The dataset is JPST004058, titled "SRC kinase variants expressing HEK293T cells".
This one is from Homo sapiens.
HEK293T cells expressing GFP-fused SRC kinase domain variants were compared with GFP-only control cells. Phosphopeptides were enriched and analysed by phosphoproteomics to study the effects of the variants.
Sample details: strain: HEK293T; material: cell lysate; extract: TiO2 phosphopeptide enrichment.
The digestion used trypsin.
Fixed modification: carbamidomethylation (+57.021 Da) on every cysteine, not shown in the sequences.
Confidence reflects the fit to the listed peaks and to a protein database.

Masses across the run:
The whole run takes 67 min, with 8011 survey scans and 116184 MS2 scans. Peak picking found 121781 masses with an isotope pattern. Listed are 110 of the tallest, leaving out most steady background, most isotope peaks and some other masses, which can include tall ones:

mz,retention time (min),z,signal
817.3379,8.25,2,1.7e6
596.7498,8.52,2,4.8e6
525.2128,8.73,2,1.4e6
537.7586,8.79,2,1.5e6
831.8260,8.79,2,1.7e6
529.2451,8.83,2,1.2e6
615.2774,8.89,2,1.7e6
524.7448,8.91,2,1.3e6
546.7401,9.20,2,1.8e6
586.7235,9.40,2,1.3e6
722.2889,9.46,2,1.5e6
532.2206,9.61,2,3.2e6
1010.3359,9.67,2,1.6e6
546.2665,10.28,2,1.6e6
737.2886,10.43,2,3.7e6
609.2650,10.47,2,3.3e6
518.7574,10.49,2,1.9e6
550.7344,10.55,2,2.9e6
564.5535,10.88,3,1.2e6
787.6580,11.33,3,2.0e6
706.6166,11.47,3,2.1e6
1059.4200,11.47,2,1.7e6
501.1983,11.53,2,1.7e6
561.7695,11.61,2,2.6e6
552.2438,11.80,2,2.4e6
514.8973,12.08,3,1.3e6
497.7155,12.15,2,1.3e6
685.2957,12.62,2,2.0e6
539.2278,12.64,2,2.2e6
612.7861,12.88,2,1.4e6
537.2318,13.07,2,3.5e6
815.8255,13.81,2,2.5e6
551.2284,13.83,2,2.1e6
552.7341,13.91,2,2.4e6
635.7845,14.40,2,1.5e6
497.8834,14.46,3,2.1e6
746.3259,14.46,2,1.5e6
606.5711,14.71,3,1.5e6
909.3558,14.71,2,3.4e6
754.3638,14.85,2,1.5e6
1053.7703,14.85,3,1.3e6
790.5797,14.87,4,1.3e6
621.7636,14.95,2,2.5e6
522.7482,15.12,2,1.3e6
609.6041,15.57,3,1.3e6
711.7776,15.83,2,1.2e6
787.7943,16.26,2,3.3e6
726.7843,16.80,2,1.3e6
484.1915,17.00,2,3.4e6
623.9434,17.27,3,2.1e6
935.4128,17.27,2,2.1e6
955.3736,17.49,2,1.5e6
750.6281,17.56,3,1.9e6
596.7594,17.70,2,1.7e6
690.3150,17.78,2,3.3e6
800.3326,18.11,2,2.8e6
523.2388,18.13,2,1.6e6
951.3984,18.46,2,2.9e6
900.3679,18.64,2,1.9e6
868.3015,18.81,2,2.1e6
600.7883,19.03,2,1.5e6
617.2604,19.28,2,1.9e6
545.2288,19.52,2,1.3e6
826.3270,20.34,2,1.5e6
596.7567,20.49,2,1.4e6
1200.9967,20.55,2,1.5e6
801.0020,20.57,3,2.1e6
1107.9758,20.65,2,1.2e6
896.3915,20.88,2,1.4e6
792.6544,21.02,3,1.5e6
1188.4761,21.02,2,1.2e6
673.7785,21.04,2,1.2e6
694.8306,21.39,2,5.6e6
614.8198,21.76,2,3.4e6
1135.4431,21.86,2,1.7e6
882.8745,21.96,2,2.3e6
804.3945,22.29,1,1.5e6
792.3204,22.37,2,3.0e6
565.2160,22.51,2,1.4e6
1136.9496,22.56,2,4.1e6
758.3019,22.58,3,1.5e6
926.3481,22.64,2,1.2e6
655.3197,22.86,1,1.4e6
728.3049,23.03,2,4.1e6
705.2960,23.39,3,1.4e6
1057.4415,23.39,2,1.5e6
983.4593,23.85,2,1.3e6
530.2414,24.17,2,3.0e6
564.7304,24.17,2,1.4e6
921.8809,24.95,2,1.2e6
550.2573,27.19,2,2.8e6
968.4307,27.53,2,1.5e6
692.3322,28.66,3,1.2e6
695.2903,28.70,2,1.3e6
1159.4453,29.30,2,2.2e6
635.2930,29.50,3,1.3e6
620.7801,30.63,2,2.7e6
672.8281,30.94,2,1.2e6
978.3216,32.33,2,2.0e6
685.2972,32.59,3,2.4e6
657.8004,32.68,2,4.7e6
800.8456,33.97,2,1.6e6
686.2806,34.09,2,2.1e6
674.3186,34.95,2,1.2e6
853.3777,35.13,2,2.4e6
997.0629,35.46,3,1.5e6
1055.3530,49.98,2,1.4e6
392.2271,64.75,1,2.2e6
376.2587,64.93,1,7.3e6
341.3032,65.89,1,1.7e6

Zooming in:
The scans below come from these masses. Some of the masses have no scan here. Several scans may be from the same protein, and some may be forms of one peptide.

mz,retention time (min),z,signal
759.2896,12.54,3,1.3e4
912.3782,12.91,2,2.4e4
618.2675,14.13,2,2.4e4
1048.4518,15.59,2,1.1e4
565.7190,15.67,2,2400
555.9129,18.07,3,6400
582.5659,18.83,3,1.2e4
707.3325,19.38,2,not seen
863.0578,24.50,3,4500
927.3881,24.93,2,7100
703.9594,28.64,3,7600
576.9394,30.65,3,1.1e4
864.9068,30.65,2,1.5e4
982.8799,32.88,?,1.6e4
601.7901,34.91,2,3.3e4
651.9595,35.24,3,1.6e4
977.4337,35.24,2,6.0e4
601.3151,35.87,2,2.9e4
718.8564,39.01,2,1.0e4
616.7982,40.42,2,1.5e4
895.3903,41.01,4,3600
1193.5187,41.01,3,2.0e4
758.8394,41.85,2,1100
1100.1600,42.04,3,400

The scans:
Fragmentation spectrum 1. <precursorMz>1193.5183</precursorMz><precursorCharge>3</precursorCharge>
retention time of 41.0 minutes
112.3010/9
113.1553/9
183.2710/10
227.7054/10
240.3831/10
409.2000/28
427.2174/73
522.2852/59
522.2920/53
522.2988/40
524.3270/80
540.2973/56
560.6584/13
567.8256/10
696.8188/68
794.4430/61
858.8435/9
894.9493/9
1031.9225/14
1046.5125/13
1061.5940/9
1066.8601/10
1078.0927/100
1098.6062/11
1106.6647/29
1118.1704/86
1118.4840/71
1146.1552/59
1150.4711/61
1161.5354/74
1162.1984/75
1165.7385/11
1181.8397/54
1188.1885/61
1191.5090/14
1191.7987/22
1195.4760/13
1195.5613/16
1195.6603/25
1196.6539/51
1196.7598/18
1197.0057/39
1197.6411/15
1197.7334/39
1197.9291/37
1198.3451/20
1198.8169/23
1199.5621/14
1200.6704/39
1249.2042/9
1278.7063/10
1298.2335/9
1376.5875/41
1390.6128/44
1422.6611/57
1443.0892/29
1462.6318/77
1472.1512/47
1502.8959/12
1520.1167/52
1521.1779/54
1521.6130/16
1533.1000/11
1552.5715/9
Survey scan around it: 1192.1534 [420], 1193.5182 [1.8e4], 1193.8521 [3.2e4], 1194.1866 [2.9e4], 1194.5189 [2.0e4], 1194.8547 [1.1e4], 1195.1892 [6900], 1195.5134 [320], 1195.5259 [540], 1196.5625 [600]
Fragment ions: none made
Sequence: not identified

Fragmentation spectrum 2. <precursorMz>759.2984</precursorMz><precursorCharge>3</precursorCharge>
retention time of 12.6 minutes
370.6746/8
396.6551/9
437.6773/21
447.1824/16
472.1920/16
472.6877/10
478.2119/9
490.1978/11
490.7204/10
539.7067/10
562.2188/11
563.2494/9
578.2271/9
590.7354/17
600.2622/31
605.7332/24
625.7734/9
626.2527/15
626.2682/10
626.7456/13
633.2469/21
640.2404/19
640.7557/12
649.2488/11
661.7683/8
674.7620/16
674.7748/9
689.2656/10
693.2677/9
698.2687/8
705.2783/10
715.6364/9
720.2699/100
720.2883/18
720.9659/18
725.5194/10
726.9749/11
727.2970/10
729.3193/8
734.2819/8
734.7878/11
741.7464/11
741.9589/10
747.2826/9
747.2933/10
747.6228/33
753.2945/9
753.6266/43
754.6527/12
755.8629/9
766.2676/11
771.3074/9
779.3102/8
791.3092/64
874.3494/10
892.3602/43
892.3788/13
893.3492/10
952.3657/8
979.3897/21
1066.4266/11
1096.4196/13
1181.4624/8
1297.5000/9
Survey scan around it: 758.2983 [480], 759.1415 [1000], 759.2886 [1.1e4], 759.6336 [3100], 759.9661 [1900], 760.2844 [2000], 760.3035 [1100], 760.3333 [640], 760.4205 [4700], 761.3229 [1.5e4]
Fragment ions:
| m/z | ion |
|---|---|
| 437.6773 | y8-H2O(2+) |
| 490.1978 | y9(2+) |
| 539.7067 | b10-H2O(2+) |
| 562.2188 | y11(2+) |
| 590.7354 | y12(2+) |
| 600.2622 | b13-H3PO4(2+) |
| 605.7332 | b12(2+) |
| 626.2527 | y13(2+) |
| 633.2469 | y5 |
| 640.2404 | b13-H2O(2+) |
| 649.2488 | b13(2+) |
| 705.2783 | y15(2+) |
| 720.2699 | y6 |
| 734.2819 | b15-H2O(2+) |
| 734.7878 | b15-NH3(2+) |
| 747.2933 | y16-NH3(2+) |
| 753.2945 | p-H2O(3+) |
| 753.6266 | p-NH3(3+) |
| 766.2676 | b6 |
| 791.3092 | y7 |
| 874.3494 | y8-H2O |
| 892.3602 | y8 |
| 952.3657 | y19(2+) |
| 979.3897 | y9 |
| 1066.4266 | y10 |
| 1096.4196 | b10 |
| 1297.5000 | b13 |
Sequence: EDKS(+79.97)PETGTAGGSSTASY(+79.97)SAGR, 98%

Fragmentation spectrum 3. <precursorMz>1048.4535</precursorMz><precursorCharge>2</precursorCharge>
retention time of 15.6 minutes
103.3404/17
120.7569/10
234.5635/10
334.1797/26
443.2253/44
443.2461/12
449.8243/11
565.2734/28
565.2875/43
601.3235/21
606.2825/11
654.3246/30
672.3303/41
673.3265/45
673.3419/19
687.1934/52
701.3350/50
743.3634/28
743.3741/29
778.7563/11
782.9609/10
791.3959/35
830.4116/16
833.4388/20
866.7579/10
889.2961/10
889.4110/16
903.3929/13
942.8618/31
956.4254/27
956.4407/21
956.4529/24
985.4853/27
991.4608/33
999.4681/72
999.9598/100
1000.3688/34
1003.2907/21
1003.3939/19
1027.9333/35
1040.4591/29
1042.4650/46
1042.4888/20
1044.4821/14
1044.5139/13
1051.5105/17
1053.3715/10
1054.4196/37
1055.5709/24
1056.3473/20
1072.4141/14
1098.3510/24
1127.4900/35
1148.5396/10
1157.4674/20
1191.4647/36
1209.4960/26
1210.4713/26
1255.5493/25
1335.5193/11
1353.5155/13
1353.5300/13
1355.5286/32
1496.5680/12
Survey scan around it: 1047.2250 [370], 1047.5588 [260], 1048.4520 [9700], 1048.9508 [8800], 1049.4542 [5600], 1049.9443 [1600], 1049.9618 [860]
Fragment ions: none made
Sequence: unassigned

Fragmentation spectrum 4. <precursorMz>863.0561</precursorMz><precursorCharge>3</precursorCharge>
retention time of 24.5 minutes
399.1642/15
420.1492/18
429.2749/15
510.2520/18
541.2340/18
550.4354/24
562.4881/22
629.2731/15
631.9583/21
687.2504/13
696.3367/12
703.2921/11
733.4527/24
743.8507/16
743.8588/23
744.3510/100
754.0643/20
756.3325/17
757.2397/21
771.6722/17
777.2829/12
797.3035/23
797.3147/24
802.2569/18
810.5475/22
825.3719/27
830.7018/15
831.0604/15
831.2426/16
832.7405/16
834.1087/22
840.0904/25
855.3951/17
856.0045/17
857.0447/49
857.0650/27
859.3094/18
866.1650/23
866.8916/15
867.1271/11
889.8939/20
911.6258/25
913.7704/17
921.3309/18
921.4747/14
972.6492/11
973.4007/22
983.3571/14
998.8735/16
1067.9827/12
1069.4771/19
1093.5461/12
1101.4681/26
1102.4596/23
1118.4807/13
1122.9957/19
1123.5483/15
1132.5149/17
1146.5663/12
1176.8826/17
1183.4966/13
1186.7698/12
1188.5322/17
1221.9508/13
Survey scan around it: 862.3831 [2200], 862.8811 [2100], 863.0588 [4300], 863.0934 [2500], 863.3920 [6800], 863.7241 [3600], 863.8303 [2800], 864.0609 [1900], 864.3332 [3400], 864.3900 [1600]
Fragment ions:
| m/z | ion |
|---|---|
| 541.2340 | b5 |
| 743.8507 | y13(2+) |
| 756.3325 | b7 |
| 855.3951 | b8 |
| 857.0447 | p-H2O(3+) |
| 866.8916 | y15(2+) |
| 1093.5461 | y10-H3PO4 |
| 1101.4681 | b10 |
| 1122.9957 | y20-NH3(2+) |
| 1188.5322 | y21(2+) |
Sequence: NPNQSSQVMDPPTARPTEPES(+79.97)PK, 75%; else NPNQSSQVMDPPTARPT(+79.97)EPESPK, 10%
These differ only in where the modification sits.

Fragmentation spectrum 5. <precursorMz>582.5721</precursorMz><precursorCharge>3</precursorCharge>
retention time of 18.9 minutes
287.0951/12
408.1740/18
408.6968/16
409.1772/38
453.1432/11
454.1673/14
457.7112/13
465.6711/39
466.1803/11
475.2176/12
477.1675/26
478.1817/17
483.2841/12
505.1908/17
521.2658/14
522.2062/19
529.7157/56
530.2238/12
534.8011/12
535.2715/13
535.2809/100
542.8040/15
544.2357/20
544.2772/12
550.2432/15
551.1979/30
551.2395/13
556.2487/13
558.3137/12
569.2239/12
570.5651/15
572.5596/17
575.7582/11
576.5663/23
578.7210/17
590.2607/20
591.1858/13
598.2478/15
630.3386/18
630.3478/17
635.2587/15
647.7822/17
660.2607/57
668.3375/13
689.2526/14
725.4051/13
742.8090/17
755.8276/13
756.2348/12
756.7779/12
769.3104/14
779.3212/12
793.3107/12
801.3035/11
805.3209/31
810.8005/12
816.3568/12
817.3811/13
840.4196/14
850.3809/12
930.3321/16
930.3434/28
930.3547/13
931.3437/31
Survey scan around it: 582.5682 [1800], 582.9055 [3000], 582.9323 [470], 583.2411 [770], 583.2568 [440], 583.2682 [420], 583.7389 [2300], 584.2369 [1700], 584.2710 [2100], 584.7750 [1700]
Fragment ions:
| m/z | ion |
|---|---|
| 465.6711 | y6(2+) |
| 477.1675 | y3 |
| 529.7157 | y7(2+) |
| 551.1979 | b4 |
| 576.5663 | p-H2O(3+) |
| 578.7210 | b8(2+) |
| 590.2607 | y4 |
| 598.2478 | y8(2+) |
| 635.2587 | b9(2+) |
| 647.7822 | y9(2+) |
| 756.7779 | b10(2+) |
| 769.3104 | y10(2+) |
| 816.3568 | b6 |
| 930.3434 | y6 |
| 931.3437 | y6 M+1 |
Sequence: HAY(+79.97)VHKPY(+79.97)LY(+79.97)SK, 95%

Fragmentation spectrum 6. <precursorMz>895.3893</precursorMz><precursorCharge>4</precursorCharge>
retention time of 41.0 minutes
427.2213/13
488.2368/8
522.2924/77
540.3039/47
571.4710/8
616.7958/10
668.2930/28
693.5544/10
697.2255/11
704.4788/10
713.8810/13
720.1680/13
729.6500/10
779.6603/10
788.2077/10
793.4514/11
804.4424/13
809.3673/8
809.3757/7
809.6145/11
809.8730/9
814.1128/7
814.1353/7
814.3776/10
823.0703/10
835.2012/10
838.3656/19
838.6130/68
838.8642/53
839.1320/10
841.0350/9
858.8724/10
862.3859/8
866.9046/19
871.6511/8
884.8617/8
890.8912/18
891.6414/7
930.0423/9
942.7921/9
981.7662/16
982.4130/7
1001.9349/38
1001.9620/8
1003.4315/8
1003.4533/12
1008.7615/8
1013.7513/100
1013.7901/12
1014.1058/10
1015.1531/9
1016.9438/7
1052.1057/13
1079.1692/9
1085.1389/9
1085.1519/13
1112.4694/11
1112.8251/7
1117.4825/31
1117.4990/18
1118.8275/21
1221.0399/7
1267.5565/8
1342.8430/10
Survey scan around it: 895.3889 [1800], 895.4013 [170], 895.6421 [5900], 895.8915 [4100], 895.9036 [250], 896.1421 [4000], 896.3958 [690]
Fragment ions:
| m/z | ion |
|---|---|
| 427.2213 | b4 |
| 488.2368 | y4 |
| 522.2924 | b5-H2O |
| 540.3039 | b5 |
| 668.2930 | y17(3+) |
| 793.4514 | b8 |
| 838.3656 | y30(4+) |
| 838.6130 | y30(4+) M+1 |
| 838.8642 | y30(4+) M+2 |
| 890.8912 | p-H2O(4+) |
| 1001.9349 | y17(2+) |
| 1013.7513 | y27(3+) |
| 1085.1389 | y29(3+) |
| 1117.4825 | y30(3+) |
Sequence: DLPTIPGVTS(+79.97)PSSDEPPMEASQSHLRNS(+79.97)PEDK, 35%; else DLPTIPGVTSPS(+79.97)SDEPPMEASQSHLRNS(+79.97)PEDK, 5%; else DLPTIPGVTSPSS(+79.97)DEPPMEASQSHLRNS(+79.97)PEDK, 5%
These differ only in where the modification sits.

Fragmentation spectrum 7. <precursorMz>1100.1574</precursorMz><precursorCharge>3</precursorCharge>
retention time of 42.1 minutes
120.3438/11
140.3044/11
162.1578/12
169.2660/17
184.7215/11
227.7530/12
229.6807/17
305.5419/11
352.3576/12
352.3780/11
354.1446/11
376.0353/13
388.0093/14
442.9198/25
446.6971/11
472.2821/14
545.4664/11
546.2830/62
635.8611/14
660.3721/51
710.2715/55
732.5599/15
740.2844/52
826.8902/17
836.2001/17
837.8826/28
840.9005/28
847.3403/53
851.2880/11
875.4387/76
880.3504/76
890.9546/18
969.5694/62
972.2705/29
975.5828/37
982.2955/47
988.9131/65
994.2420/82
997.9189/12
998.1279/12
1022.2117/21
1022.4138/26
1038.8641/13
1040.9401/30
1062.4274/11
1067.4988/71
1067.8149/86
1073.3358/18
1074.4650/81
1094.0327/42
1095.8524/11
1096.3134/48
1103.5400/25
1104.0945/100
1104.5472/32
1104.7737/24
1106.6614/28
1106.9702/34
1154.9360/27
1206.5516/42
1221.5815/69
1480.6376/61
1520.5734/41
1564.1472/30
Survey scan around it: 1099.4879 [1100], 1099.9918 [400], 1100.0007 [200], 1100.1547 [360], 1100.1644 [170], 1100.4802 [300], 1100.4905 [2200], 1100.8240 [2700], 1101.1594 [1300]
Fragment ions:
| m/z | ion |
|---|---|
| 546.2830 | y4 |
| 875.4387 | y7 |
| 988.9131 | b17(2+) |
| 1067.4988 | p-H3PO4(3+) |
| 1221.5815 | y11 |
Sequence: LPELDPRGS(+79.97)DEENLDSETSASTESLLEER, 50%; else LPELDPRGSDEENLDS(+79.97)ETSASTESLLEER, 5%
These differ only in where the modification sits.

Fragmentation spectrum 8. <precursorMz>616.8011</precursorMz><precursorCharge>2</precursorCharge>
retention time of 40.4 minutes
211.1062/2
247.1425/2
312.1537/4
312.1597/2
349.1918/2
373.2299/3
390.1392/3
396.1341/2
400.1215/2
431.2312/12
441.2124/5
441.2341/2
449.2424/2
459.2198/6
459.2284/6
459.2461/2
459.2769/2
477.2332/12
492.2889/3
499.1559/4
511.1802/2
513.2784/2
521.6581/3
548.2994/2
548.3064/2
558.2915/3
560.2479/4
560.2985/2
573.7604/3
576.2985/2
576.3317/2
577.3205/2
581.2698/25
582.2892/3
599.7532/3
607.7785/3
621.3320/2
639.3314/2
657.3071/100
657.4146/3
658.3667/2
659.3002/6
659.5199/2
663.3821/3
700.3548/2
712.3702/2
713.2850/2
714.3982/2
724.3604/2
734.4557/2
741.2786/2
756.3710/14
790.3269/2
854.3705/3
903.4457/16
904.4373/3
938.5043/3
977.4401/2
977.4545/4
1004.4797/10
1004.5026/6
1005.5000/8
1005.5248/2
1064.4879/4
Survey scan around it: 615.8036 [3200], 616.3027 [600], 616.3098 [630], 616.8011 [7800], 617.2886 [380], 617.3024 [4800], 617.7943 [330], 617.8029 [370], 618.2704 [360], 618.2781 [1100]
Fragment ions:
| m/z | ion |
|---|---|
| 211.1062 | b2-H2O |
| 247.1425 | int FV |
| 312.1537 | b3-H2O |
| 390.1392 | y2 |
| 449.2424 | a4 |
| 459.2198 | b4-H2O |
| 477.2332 | b4 |
| 548.3064 | a5 |
| 558.2915 | b5-H2O |
| 560.2479 | y4 |
| 576.2985 | b5 |
| 657.3071 | y5 |
| 712.3702 | b7-H2O |
| 756.3710 | y6 |
| 903.4457 | y7 |
| 1004.4797 | y8 |
Sequence: EVTFVPGLY(+79.97)K, 99%

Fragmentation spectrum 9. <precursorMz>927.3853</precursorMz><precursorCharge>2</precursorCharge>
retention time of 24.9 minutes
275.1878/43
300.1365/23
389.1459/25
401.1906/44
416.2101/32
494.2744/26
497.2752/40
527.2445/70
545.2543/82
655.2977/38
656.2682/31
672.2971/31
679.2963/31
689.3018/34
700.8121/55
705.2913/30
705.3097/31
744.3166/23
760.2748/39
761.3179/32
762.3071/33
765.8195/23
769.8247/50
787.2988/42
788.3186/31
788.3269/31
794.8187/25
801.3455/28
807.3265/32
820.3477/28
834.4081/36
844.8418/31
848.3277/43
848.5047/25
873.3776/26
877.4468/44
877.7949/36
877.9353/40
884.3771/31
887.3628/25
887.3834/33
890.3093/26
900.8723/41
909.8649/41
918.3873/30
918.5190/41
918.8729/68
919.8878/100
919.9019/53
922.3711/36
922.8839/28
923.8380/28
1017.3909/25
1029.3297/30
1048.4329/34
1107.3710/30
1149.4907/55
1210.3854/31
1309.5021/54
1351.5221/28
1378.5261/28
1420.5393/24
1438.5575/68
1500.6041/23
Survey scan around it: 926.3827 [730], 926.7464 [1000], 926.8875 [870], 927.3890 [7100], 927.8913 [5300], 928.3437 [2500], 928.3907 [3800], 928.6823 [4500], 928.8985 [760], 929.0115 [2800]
Fragment ions:
| m/z | ion |
|---|---|
| 416.2101 | b4 |
| 527.2445 | b5-H2O |
| 545.2543 | b5 |
| 705.2913 | b6 |
| 788.3269 | b7-H2O |
| 848.3277 | y6 |
| 887.3834 | b8-H2O |
| 918.3873 | p-H2O(2+) |
| 918.8729 | p-NH3(2+) |
| 1048.4329 | y8 |
| 1149.4907 | y9 |
| 1309.5021 | y10 |
| 1378.5261 | b11 |
| 1420.5393 | y11-H2O |
| 1438.5575 | y11 |
Sequence: SQTVECTVTY(+79.97)ESDVR, 90%

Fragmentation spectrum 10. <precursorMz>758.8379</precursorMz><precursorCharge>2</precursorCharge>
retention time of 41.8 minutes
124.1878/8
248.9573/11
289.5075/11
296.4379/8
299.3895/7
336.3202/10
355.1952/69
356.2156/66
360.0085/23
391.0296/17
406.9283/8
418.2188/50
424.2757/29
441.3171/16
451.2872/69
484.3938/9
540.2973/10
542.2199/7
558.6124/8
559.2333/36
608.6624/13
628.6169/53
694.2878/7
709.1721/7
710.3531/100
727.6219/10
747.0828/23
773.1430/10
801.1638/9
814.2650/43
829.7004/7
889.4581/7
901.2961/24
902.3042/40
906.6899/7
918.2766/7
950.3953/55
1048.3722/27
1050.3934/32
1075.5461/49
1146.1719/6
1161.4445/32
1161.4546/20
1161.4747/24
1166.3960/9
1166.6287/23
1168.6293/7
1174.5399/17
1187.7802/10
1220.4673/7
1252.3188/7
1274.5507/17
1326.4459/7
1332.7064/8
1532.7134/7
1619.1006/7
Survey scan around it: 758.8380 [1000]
Fragment ions:
| m/z | ion |
|---|---|
| 356.2156 | b3 |
| 451.2872 | b4-H2O |
| 814.2650 | y6 |
| 901.2961 | y7 |
| 950.3953 | y8-H3PO4 |
| 1048.3722 | y8 |
| 1161.4546 | y9 |
| 1274.5507 | y10 |
Sequence: ELILFSNS(+79.97)DNER, 75%; else ELILFS(+79.97)NSDNER, 15%
These differ only in where the modification sits.

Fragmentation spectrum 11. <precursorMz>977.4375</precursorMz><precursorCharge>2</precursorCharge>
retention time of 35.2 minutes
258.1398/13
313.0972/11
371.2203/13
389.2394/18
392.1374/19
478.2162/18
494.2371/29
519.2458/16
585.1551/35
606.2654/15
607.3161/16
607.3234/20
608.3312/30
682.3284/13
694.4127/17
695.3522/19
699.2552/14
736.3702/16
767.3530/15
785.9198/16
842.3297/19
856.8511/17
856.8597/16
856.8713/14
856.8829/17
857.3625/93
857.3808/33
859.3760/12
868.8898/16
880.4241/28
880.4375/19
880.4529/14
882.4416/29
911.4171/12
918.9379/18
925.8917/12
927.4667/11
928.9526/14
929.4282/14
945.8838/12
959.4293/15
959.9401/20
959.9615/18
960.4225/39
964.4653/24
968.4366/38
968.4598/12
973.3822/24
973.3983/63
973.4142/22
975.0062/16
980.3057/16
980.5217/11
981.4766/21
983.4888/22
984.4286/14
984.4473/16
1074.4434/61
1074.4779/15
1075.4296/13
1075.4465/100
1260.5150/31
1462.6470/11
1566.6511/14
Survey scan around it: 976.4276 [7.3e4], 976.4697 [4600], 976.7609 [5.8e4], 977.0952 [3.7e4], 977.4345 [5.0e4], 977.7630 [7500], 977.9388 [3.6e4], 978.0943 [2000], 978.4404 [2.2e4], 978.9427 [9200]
Fragment ions:
| m/z | ion |
|---|---|
| 258.1398 | y2-H2O |
| 389.2394 | y3 |
| 494.2371 | b4 |
| 607.3234 | b5 |
| 856.8597 | y13(2+) |
| 880.4375 | b7 |
| 964.4653 | b8-NH3 |
| 968.4366 | p-H2O(2+) |
| 973.3983 | y7 |
| 981.4766 | b8 |
| 1074.4434 | y8 |
| 1260.5150 | y9 |
Sequence: LQHDLSWTPY(+79.97)EDIEK, 99%

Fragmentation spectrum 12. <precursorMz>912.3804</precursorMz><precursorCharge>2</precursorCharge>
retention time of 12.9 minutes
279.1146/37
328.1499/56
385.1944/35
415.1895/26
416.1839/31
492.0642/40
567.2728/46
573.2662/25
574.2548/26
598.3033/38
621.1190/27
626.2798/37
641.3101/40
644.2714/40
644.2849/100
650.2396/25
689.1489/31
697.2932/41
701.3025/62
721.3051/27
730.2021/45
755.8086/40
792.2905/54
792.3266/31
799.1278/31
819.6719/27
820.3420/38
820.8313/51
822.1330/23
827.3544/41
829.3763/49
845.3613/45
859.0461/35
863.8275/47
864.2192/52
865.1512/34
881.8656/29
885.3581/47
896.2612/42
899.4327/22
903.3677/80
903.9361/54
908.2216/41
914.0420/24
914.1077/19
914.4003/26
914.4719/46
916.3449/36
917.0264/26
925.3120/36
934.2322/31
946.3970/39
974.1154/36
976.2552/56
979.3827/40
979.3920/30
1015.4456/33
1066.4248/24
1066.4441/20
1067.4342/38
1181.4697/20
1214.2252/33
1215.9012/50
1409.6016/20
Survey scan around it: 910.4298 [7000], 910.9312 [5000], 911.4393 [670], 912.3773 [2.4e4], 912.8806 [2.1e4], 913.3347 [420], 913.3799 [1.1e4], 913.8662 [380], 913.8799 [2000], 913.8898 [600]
Compared with scan 2, the neutral mass is about 452.13 Da lighter. Shared peaks include scan 2's y9 and y10. Shifted by that mass: scan 2's b10 to 644.2849 (b7 here), b13 to 845.3613 (b10 here).
Fragment ions:
| m/z | ion |
|---|---|
| 328.1499 | int PET |
| 415.1895 | b4 |
| 626.2798 | b7-H2O |
| 644.2849 | b7 |
| 701.3025 | b8 |
| 755.8086 | y16(2+) |
| 820.3420 | y17(2+) |
| 827.3544 | b10-H2O |
| 845.3613 | b10 |
| 903.3677 | p-H2O(2+) |
| 914.4003 | b11-H2O |
| 979.3920 | y9 |
| 1015.4456 | b12-H2O |
| 1066.4248 | y10 |
Sequence: SPETGTAGGSSTAS(+79.97)YSAGR, 60%; else SPETGTAGGSSTASYS(+79.97)AGR, 20%; else SPETGTAGGSSTASY(+79.97)SAGR, 5%
These differ only in where the modification sits.

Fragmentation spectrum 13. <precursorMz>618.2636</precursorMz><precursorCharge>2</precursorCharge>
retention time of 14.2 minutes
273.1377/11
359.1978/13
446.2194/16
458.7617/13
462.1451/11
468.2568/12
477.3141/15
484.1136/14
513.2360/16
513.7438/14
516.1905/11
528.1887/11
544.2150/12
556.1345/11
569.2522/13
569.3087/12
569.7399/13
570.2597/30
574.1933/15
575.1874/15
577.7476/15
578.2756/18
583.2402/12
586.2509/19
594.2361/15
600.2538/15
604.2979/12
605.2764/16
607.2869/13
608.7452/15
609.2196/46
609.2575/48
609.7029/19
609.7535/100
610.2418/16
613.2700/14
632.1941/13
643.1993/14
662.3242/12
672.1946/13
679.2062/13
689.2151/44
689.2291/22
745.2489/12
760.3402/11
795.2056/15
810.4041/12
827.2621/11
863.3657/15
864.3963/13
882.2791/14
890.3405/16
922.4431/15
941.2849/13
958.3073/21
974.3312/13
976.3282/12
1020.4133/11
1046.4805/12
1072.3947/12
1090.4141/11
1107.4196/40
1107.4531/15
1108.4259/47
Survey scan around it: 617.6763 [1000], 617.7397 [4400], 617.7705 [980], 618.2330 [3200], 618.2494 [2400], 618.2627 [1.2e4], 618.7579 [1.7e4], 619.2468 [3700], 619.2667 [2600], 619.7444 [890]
Fragment ions:
| m/z | ion |
|---|---|
| 574.1933 | b4 |
| 609.2575 | p-H2O(2+) |
| 609.7535 | p-NH3(2+) |
| 662.3242 | y6 |
| 672.1946 | b5-NH3 |
| 689.2151 | b5 |
| 760.3402 | y7-NH3 |
| 958.3073 | b8-H2O |
| 976.3282 | b8 |
| 1072.3947 | b9-NH3 |
| 1107.4196 | y9 |
| 1108.4259 | y9 M+1 |
Sequence: KSY(+79.97)DDAESLK, 90%

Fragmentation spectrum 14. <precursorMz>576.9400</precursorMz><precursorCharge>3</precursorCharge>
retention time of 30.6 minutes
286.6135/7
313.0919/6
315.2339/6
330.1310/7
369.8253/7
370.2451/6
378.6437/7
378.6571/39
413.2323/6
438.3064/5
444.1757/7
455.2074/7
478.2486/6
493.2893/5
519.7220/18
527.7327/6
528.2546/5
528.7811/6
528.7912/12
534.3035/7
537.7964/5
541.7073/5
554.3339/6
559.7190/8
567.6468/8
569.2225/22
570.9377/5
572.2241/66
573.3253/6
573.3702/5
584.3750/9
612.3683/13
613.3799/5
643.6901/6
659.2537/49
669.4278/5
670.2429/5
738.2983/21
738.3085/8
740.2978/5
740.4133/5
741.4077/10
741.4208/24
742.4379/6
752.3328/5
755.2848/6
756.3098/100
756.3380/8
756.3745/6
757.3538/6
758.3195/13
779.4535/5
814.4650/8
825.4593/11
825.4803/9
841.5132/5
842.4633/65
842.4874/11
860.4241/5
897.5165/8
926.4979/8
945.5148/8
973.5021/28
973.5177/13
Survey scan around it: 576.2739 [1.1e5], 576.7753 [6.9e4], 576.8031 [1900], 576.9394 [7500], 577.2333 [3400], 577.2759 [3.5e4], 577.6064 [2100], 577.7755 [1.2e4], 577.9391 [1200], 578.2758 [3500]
Fragment ions:
| m/z | ion |
|---|---|
| 286.6135 | y4(2+) |
| 330.1310 | y5(2+) |
| 370.2451 | b3 |
| 378.6571 | y6(2+) |
| 444.1757 | y7(2+) |
| 478.2486 | b8-H2O(2+) |
| 570.9377 | p-H2O(3+) |
| 572.2241 | y4 |
| 584.3750 | a5 |
| 612.3683 | b5 |
| 659.2537 | y5 |
| 738.2983 | y6-H2O |
| 741.4077 | b6 |
| 756.3098 | y6 |
| 814.4650 | a7 |
| 842.4633 | b7 |
| 973.5021 | b8 |
Sequence: KLQLEETMPSPY(+79.97)GR, 99%

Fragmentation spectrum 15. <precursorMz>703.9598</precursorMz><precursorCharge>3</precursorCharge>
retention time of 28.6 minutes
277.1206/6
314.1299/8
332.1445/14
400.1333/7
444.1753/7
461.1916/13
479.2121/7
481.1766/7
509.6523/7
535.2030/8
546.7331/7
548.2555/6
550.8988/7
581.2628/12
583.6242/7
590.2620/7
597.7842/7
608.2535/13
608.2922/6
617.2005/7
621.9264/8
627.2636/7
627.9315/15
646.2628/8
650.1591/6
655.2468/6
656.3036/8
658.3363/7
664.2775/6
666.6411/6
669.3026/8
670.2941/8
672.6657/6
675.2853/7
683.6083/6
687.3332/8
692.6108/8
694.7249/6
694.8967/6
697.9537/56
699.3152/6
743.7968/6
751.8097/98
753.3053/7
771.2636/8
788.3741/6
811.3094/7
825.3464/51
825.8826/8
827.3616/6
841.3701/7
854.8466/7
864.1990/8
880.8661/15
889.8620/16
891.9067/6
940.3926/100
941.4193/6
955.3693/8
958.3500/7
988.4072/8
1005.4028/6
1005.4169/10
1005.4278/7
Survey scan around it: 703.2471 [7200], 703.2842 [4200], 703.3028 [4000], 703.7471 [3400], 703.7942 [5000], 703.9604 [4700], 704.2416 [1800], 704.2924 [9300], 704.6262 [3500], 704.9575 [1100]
Fragment ions:
| m/z | ion |
|---|---|
| 314.1299 | b3-H2O |
| 332.1445 | b3 |
| 461.1916 | b4 |
| 608.2535 | b5 |
| 627.2636 | y14(3+) |
| 670.2941 | y4-NH3 |
| 687.3332 | y4 |
| 697.9537 | p-H2O(3+) |
| 751.8097 | y11(2+) |
| 788.3741 | y5 |
| 825.3464 | y12(2+) |
| 880.8661 | y13-H2O(2+) |
| 889.8620 | y13(2+) |
| 940.3926 | y14(2+) |
Sequence: TETEFPDEDEETRLY(+79.97)R, 90%

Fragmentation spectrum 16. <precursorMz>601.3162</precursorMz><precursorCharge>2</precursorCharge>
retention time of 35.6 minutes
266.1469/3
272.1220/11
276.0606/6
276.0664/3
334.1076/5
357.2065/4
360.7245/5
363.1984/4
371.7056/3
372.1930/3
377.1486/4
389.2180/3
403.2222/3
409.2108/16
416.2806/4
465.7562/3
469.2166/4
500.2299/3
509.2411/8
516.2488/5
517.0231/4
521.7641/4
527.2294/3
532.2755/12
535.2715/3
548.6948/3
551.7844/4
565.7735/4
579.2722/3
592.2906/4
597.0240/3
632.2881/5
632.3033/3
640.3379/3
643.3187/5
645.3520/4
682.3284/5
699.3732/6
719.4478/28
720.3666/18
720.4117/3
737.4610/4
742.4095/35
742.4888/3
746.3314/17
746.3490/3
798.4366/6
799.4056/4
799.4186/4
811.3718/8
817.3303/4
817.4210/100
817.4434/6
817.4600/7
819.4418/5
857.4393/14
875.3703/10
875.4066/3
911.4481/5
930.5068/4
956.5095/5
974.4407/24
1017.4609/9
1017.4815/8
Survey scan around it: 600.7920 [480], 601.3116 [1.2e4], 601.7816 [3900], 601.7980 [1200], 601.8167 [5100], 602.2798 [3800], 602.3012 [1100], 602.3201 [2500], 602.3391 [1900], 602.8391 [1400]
Fragment ions:
| m/z | ion |
|---|---|
| 272.1220 | b3 |
| 409.2108 | y7(2+) |
| 465.7562 | y8(2+) |
| 719.4478 | y7-H3PO4 |
| 720.3666 | y6 |
| 799.4056 | y7-H2O |
| 817.4210 | y7 |
| 930.5068 | y8 |
Sequence: EAALPPVS(+79.97)PLK, 90%

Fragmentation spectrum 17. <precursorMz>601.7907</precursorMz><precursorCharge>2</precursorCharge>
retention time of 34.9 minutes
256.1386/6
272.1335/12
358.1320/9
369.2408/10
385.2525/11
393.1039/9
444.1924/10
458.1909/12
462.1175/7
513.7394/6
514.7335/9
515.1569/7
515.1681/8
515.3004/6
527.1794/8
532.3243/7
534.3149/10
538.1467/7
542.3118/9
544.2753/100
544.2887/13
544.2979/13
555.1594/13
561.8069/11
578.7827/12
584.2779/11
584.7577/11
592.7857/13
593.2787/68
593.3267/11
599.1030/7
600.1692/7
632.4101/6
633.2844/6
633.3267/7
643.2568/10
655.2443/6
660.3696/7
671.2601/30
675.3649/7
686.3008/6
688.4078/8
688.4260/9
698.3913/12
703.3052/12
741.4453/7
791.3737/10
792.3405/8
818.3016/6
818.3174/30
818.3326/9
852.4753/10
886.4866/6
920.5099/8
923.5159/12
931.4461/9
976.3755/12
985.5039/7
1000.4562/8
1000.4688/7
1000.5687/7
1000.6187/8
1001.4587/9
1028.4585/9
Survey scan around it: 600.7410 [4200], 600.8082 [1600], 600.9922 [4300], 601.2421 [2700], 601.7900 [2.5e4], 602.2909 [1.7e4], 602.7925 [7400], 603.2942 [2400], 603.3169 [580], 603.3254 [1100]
Fragment ions:
| m/z | ion |
|---|---|
| 272.1335 | b2 |
| 385.2525 | y3 |
| 458.1909 | b7(2+) |
| 514.7335 | b8(2+) |
| 515.1681 | b3 |
| 515.3004 | y4-NH3 |
| 532.3243 | y4 |
| 544.2753 | y8(2+) |
| 555.1594 | b4-NH3 |
| 592.7857 | p-H2O(2+) |
| 593.2787 | p-NH3(2+) |
| 643.2568 | a5 |
| 671.2601 | b5 |
| 688.4078 | y6 |
| 818.3174 | b6 |
| 931.4461 | y7 |
| 1000.4688 | a8 |
| 1028.4585 | b8 |
Sequence: DRY(+79.97)GVFPLR, 99%

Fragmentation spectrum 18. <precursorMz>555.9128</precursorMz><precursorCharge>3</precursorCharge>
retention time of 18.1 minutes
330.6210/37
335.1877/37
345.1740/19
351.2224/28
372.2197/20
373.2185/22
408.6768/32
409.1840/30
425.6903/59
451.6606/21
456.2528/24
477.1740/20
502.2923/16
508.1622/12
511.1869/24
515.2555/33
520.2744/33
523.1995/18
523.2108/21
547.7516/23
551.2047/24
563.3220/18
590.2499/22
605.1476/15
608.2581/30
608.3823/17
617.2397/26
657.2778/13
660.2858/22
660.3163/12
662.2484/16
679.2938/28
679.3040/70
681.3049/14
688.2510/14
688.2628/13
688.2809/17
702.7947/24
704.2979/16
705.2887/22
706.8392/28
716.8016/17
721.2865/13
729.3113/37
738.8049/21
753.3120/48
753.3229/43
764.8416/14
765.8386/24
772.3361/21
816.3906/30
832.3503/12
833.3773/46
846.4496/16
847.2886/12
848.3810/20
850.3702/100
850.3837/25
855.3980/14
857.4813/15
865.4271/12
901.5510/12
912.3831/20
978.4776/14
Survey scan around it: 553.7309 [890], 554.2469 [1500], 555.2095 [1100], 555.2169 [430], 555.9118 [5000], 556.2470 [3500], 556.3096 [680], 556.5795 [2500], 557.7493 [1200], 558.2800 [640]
Relative to scan 5, the neutral mass is about 79.98 Da lighter. Shared peaks include scan 5's b4, y3 and y4. Shifted by that mass, divided by the ion's charge: that scan's b10(2+) to 716.8016, y6 to 850.3702, y6(2+) to 425.6903, y10(2+) to 729.3113.
Fragment ions:
| m/z | ion |
|---|---|
| 408.6768 | b6(2+) |
| 425.6903 | y6(2+) |
| 477.1740 | y3 |
| 551.2047 | b4 |
| 590.2499 | y4 |
| 608.2581 | int Y(+79.97)VHK |
| 617.2397 | int PYLY(+79.97) |
| 688.2628 | b5 |
| 716.8016 | b10(2+) |
| 729.3113 | y10(2+) |
| 753.3229 | y5 |
| 764.8416 | y11(2+) |
| 832.3503 | y6-H2O |
| 850.3702 | y6 |
| 978.4776 | y7 |
Sequence: HAY(+79.97)VHKPYLY(+79.97)SK, 98%

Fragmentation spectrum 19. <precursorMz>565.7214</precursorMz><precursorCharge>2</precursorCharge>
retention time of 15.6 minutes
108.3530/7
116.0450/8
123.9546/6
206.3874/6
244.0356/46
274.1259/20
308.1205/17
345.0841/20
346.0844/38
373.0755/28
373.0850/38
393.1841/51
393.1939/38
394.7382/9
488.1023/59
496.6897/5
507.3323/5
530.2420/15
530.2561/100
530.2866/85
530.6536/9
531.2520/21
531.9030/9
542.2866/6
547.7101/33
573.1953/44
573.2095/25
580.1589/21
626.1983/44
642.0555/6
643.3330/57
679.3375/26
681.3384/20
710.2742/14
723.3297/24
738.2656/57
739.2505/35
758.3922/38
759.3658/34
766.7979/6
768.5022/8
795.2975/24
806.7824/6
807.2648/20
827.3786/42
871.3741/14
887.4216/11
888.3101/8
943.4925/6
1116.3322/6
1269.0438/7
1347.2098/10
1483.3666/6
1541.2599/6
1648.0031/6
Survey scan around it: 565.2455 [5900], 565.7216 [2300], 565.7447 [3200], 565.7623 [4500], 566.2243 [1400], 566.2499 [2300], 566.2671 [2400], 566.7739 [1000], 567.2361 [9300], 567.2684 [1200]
Fragment ions:
| m/z | ion |
|---|---|
| 345.0841 | a2 |
| 373.0755 | b2 |
| 393.1939 | y3 |
| 488.1023 | b3 |
| 530.2561 | y4 |
| 643.3330 | y5 |
| 807.2648 | b6-H2O |
| 887.4216 | y7 |
Sequence: Y(+79.97)EDIHSMR, 99%

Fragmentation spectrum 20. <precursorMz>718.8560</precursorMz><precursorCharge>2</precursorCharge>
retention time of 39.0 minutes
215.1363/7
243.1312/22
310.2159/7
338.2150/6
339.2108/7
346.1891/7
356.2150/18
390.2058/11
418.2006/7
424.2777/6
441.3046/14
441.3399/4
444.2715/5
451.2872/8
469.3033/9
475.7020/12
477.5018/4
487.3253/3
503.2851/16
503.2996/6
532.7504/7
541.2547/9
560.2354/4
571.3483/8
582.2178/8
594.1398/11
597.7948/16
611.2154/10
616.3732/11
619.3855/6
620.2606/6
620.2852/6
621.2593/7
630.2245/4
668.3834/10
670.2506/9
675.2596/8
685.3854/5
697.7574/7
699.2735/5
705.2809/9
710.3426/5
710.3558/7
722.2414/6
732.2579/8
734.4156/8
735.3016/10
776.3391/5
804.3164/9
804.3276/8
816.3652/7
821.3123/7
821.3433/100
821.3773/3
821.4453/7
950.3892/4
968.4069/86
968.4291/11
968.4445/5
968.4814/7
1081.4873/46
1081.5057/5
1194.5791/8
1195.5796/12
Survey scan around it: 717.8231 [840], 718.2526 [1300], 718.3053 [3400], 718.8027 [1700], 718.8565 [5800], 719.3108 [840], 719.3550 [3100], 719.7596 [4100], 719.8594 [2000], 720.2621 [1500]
Fragment ions:
| m/z | ion |
|---|---|
| 215.1363 | a2 |
| 243.1312 | b2 |
| 356.2150 | b3 |
| 418.2006 | y3 |
| 441.3046 | a4 |
| 451.2872 | b4-H2O |
| 469.3033 | b4 |
| 475.7020 | y8-H2O(2+) |
| 487.3253 | int LILF |
| 541.2547 | y9(2+) |
| 597.7948 | y10(2+) |
| 616.3732 | b5 |
| 620.2606 | y5 |
| 685.3854 | b6-H2O |
| 710.3426 | p-NH3(2+) |
| 804.3164 | y7-NH3 |
| 821.3433 | y7 |
| 950.3892 | y8-H2O |
| 968.4069 | y8 |
| 1081.4873 | y9 |
| 1194.5791 | y10 |
Sequence: ELILFSNSDNER, 99%

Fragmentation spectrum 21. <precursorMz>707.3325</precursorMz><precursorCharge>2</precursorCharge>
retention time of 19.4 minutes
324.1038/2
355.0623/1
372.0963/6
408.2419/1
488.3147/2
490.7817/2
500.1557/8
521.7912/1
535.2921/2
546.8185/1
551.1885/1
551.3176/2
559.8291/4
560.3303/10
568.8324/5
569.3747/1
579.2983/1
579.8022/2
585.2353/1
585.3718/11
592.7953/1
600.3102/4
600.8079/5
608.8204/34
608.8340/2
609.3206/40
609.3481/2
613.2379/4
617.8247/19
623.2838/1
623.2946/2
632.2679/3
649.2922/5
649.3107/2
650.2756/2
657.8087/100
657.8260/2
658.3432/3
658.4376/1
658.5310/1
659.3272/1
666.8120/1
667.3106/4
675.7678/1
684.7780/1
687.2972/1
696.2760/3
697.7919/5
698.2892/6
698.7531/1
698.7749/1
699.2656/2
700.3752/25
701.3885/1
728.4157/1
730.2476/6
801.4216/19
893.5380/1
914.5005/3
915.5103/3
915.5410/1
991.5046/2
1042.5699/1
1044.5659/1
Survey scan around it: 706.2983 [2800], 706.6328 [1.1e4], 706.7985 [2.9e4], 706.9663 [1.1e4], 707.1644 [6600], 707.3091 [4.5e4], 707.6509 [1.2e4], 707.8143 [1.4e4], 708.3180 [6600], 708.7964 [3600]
Fragment ions:
| m/z | ion |
|---|---|
| 372.0963 | b2 |
| 500.1557 | b3 |
| 521.7912 | y9(2+) |
| 613.2379 | b4 |
| 658.3432 | p-H3PO4(2+) |
| 696.2760 | b5-H2O |
| 700.3752 | y6 |
| 801.4216 | y7 |
| 914.5005 | y8 |
| 915.5103 | y8 M+1 |
| 1042.5699 | y9 |
Sequence: Y(+79.97)QQITPVNQSR, 90%

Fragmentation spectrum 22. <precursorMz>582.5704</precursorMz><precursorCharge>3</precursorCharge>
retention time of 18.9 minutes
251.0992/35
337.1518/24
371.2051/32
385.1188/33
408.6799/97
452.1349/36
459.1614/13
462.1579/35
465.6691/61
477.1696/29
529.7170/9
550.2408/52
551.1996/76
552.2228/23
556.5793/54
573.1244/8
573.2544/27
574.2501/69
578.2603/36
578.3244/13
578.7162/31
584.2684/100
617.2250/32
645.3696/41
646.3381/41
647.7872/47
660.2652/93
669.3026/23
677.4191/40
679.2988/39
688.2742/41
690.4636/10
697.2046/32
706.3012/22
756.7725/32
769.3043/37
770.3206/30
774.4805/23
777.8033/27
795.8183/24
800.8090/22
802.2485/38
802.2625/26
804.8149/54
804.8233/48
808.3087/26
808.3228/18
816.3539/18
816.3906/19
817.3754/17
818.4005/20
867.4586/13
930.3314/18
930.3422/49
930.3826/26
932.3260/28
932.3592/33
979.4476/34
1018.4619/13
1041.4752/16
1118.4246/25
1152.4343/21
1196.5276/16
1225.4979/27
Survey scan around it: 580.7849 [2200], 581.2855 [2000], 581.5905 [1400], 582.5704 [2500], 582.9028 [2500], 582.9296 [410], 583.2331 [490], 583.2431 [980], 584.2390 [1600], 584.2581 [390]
The same precursor as scan 5 and at about the same time. Shared peaks include scan 5's b8(2+), b10(2+), y3, y6, y6(2+), y7(2+), y9(2+) and y10(2+).
Fragment ions:
| m/z | ion |
|---|---|
| 408.6799 | b6(2+) |
| 452.1349 | b3 |
| 459.1614 | y3-H2O |
| 465.6691 | y6(2+) |
| 477.1696 | y3 |
| 529.7170 | y7(2+) |
| 551.1996 | b4 |
| 578.7162 | b8(2+) |
| 647.7872 | y9(2+) |
| 697.2046 | int PY(+79.97)LY(+79.97) |
| 756.7725 | b10(2+) |
| 769.3043 | y10(2+) |
| 795.8183 | y11-H2O(2+) |
| 804.8149 | y11(2+) |
| 816.3539 | b6 |
| 930.3422 | y6 |
Sequence: HAY(+79.97)VHKPY(+79.97)LY(+79.97)SK, 99%

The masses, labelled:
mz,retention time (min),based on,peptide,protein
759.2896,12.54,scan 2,EDKS(+79.97)PETGTAGGSSTASY(+79.97)SAGR,BOD1L1
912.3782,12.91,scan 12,SPETGTAGGSSTAS(+79.97)YSAGR (site uncertain),BOD1L1
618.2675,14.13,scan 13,KSY(+79.97)DDAESLK,TOP2B
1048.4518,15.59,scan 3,not assigned,-
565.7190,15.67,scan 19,Y(+79.97)EDIHSMR,TBC1D8B
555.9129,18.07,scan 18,HAY(+79.97)VHKPYLY(+79.97)SK,BOD1L1
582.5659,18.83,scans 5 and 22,HAY(+79.97)VHKPY(+79.97)LY(+79.97)SK,BOD1L1
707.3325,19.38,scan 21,Y(+79.97)QQITPVNQSR,MAP3K20
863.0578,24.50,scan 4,NPNQSSQVMDPPTARPTEPES(+79.97)PK (site uncertain),TNIP1
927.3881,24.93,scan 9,SQTVECTVTY(+79.97)ESDVR,MAP3K20
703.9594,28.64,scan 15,TETEFPDEDEETRLY(+79.97)R,RBM33
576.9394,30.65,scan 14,KLQLEETMPSPY(+79.97)GR,TOP2B
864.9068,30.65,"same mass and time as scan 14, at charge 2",KLQLEETMPSPY(+79.97)GR,TOP2B
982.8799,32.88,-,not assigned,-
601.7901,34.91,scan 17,DRY(+79.97)GVFPLR,TOP2B
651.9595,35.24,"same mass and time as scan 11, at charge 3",LQHDLSWTPY(+79.97)EDIEK,C1orf50
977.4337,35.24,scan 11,LQHDLSWTPY(+79.97)EDIEK,C1orf50
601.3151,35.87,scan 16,EAALPPVS(+79.97)PLK,EIF4G1
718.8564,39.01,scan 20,ELILFSNSDNER,TOP2B (or a close relative)
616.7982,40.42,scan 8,EVTFVPGLY(+79.97)K,TOP2B (or a close relative)
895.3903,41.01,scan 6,DLPTIPGVTS(+79.97)PSSDEPPMEASQSHLRNS(+79.97)PEDK (only a guess),"EIF4EBP1, if the peptide is right"
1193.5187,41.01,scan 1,not assigned,-
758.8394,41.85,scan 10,ELILFSNS(+79.97)DNER (site uncertain),TOP2B (or a close relative)
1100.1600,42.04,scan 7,LPELDPRGS(+79.97)DEENLDSETSASTESLLEER (uncertain),"MYO9B, if the peptide is right"

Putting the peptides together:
- Scans 2, 5, 12, 18 and 22: 3 peptides of Biorientation of chromosomes in cell division protein 1-like 1 (BOD1L1, Q8NFC6). These scans cover residues 468-479 and 2472-2493 of its 3051 residues.
- Scans 8, 10, 13, 14, 17 and 20: 5 peptides of DNA topoisomerase 2-beta (TOP2B, Q02880). These scans cover residues 95-104, 500-508, 541-550, 723-734 and 1227-1240 of its 1626 residues. 2 of the peptides could also come from a close relative.
- Scans 9 and 21: 2 peptides of Mitogen-activated protein kinase kinase kinase 20 (MAP3K20, Q9NYL2). These scans cover residues 507-521 and 624-634 of its 800 residues.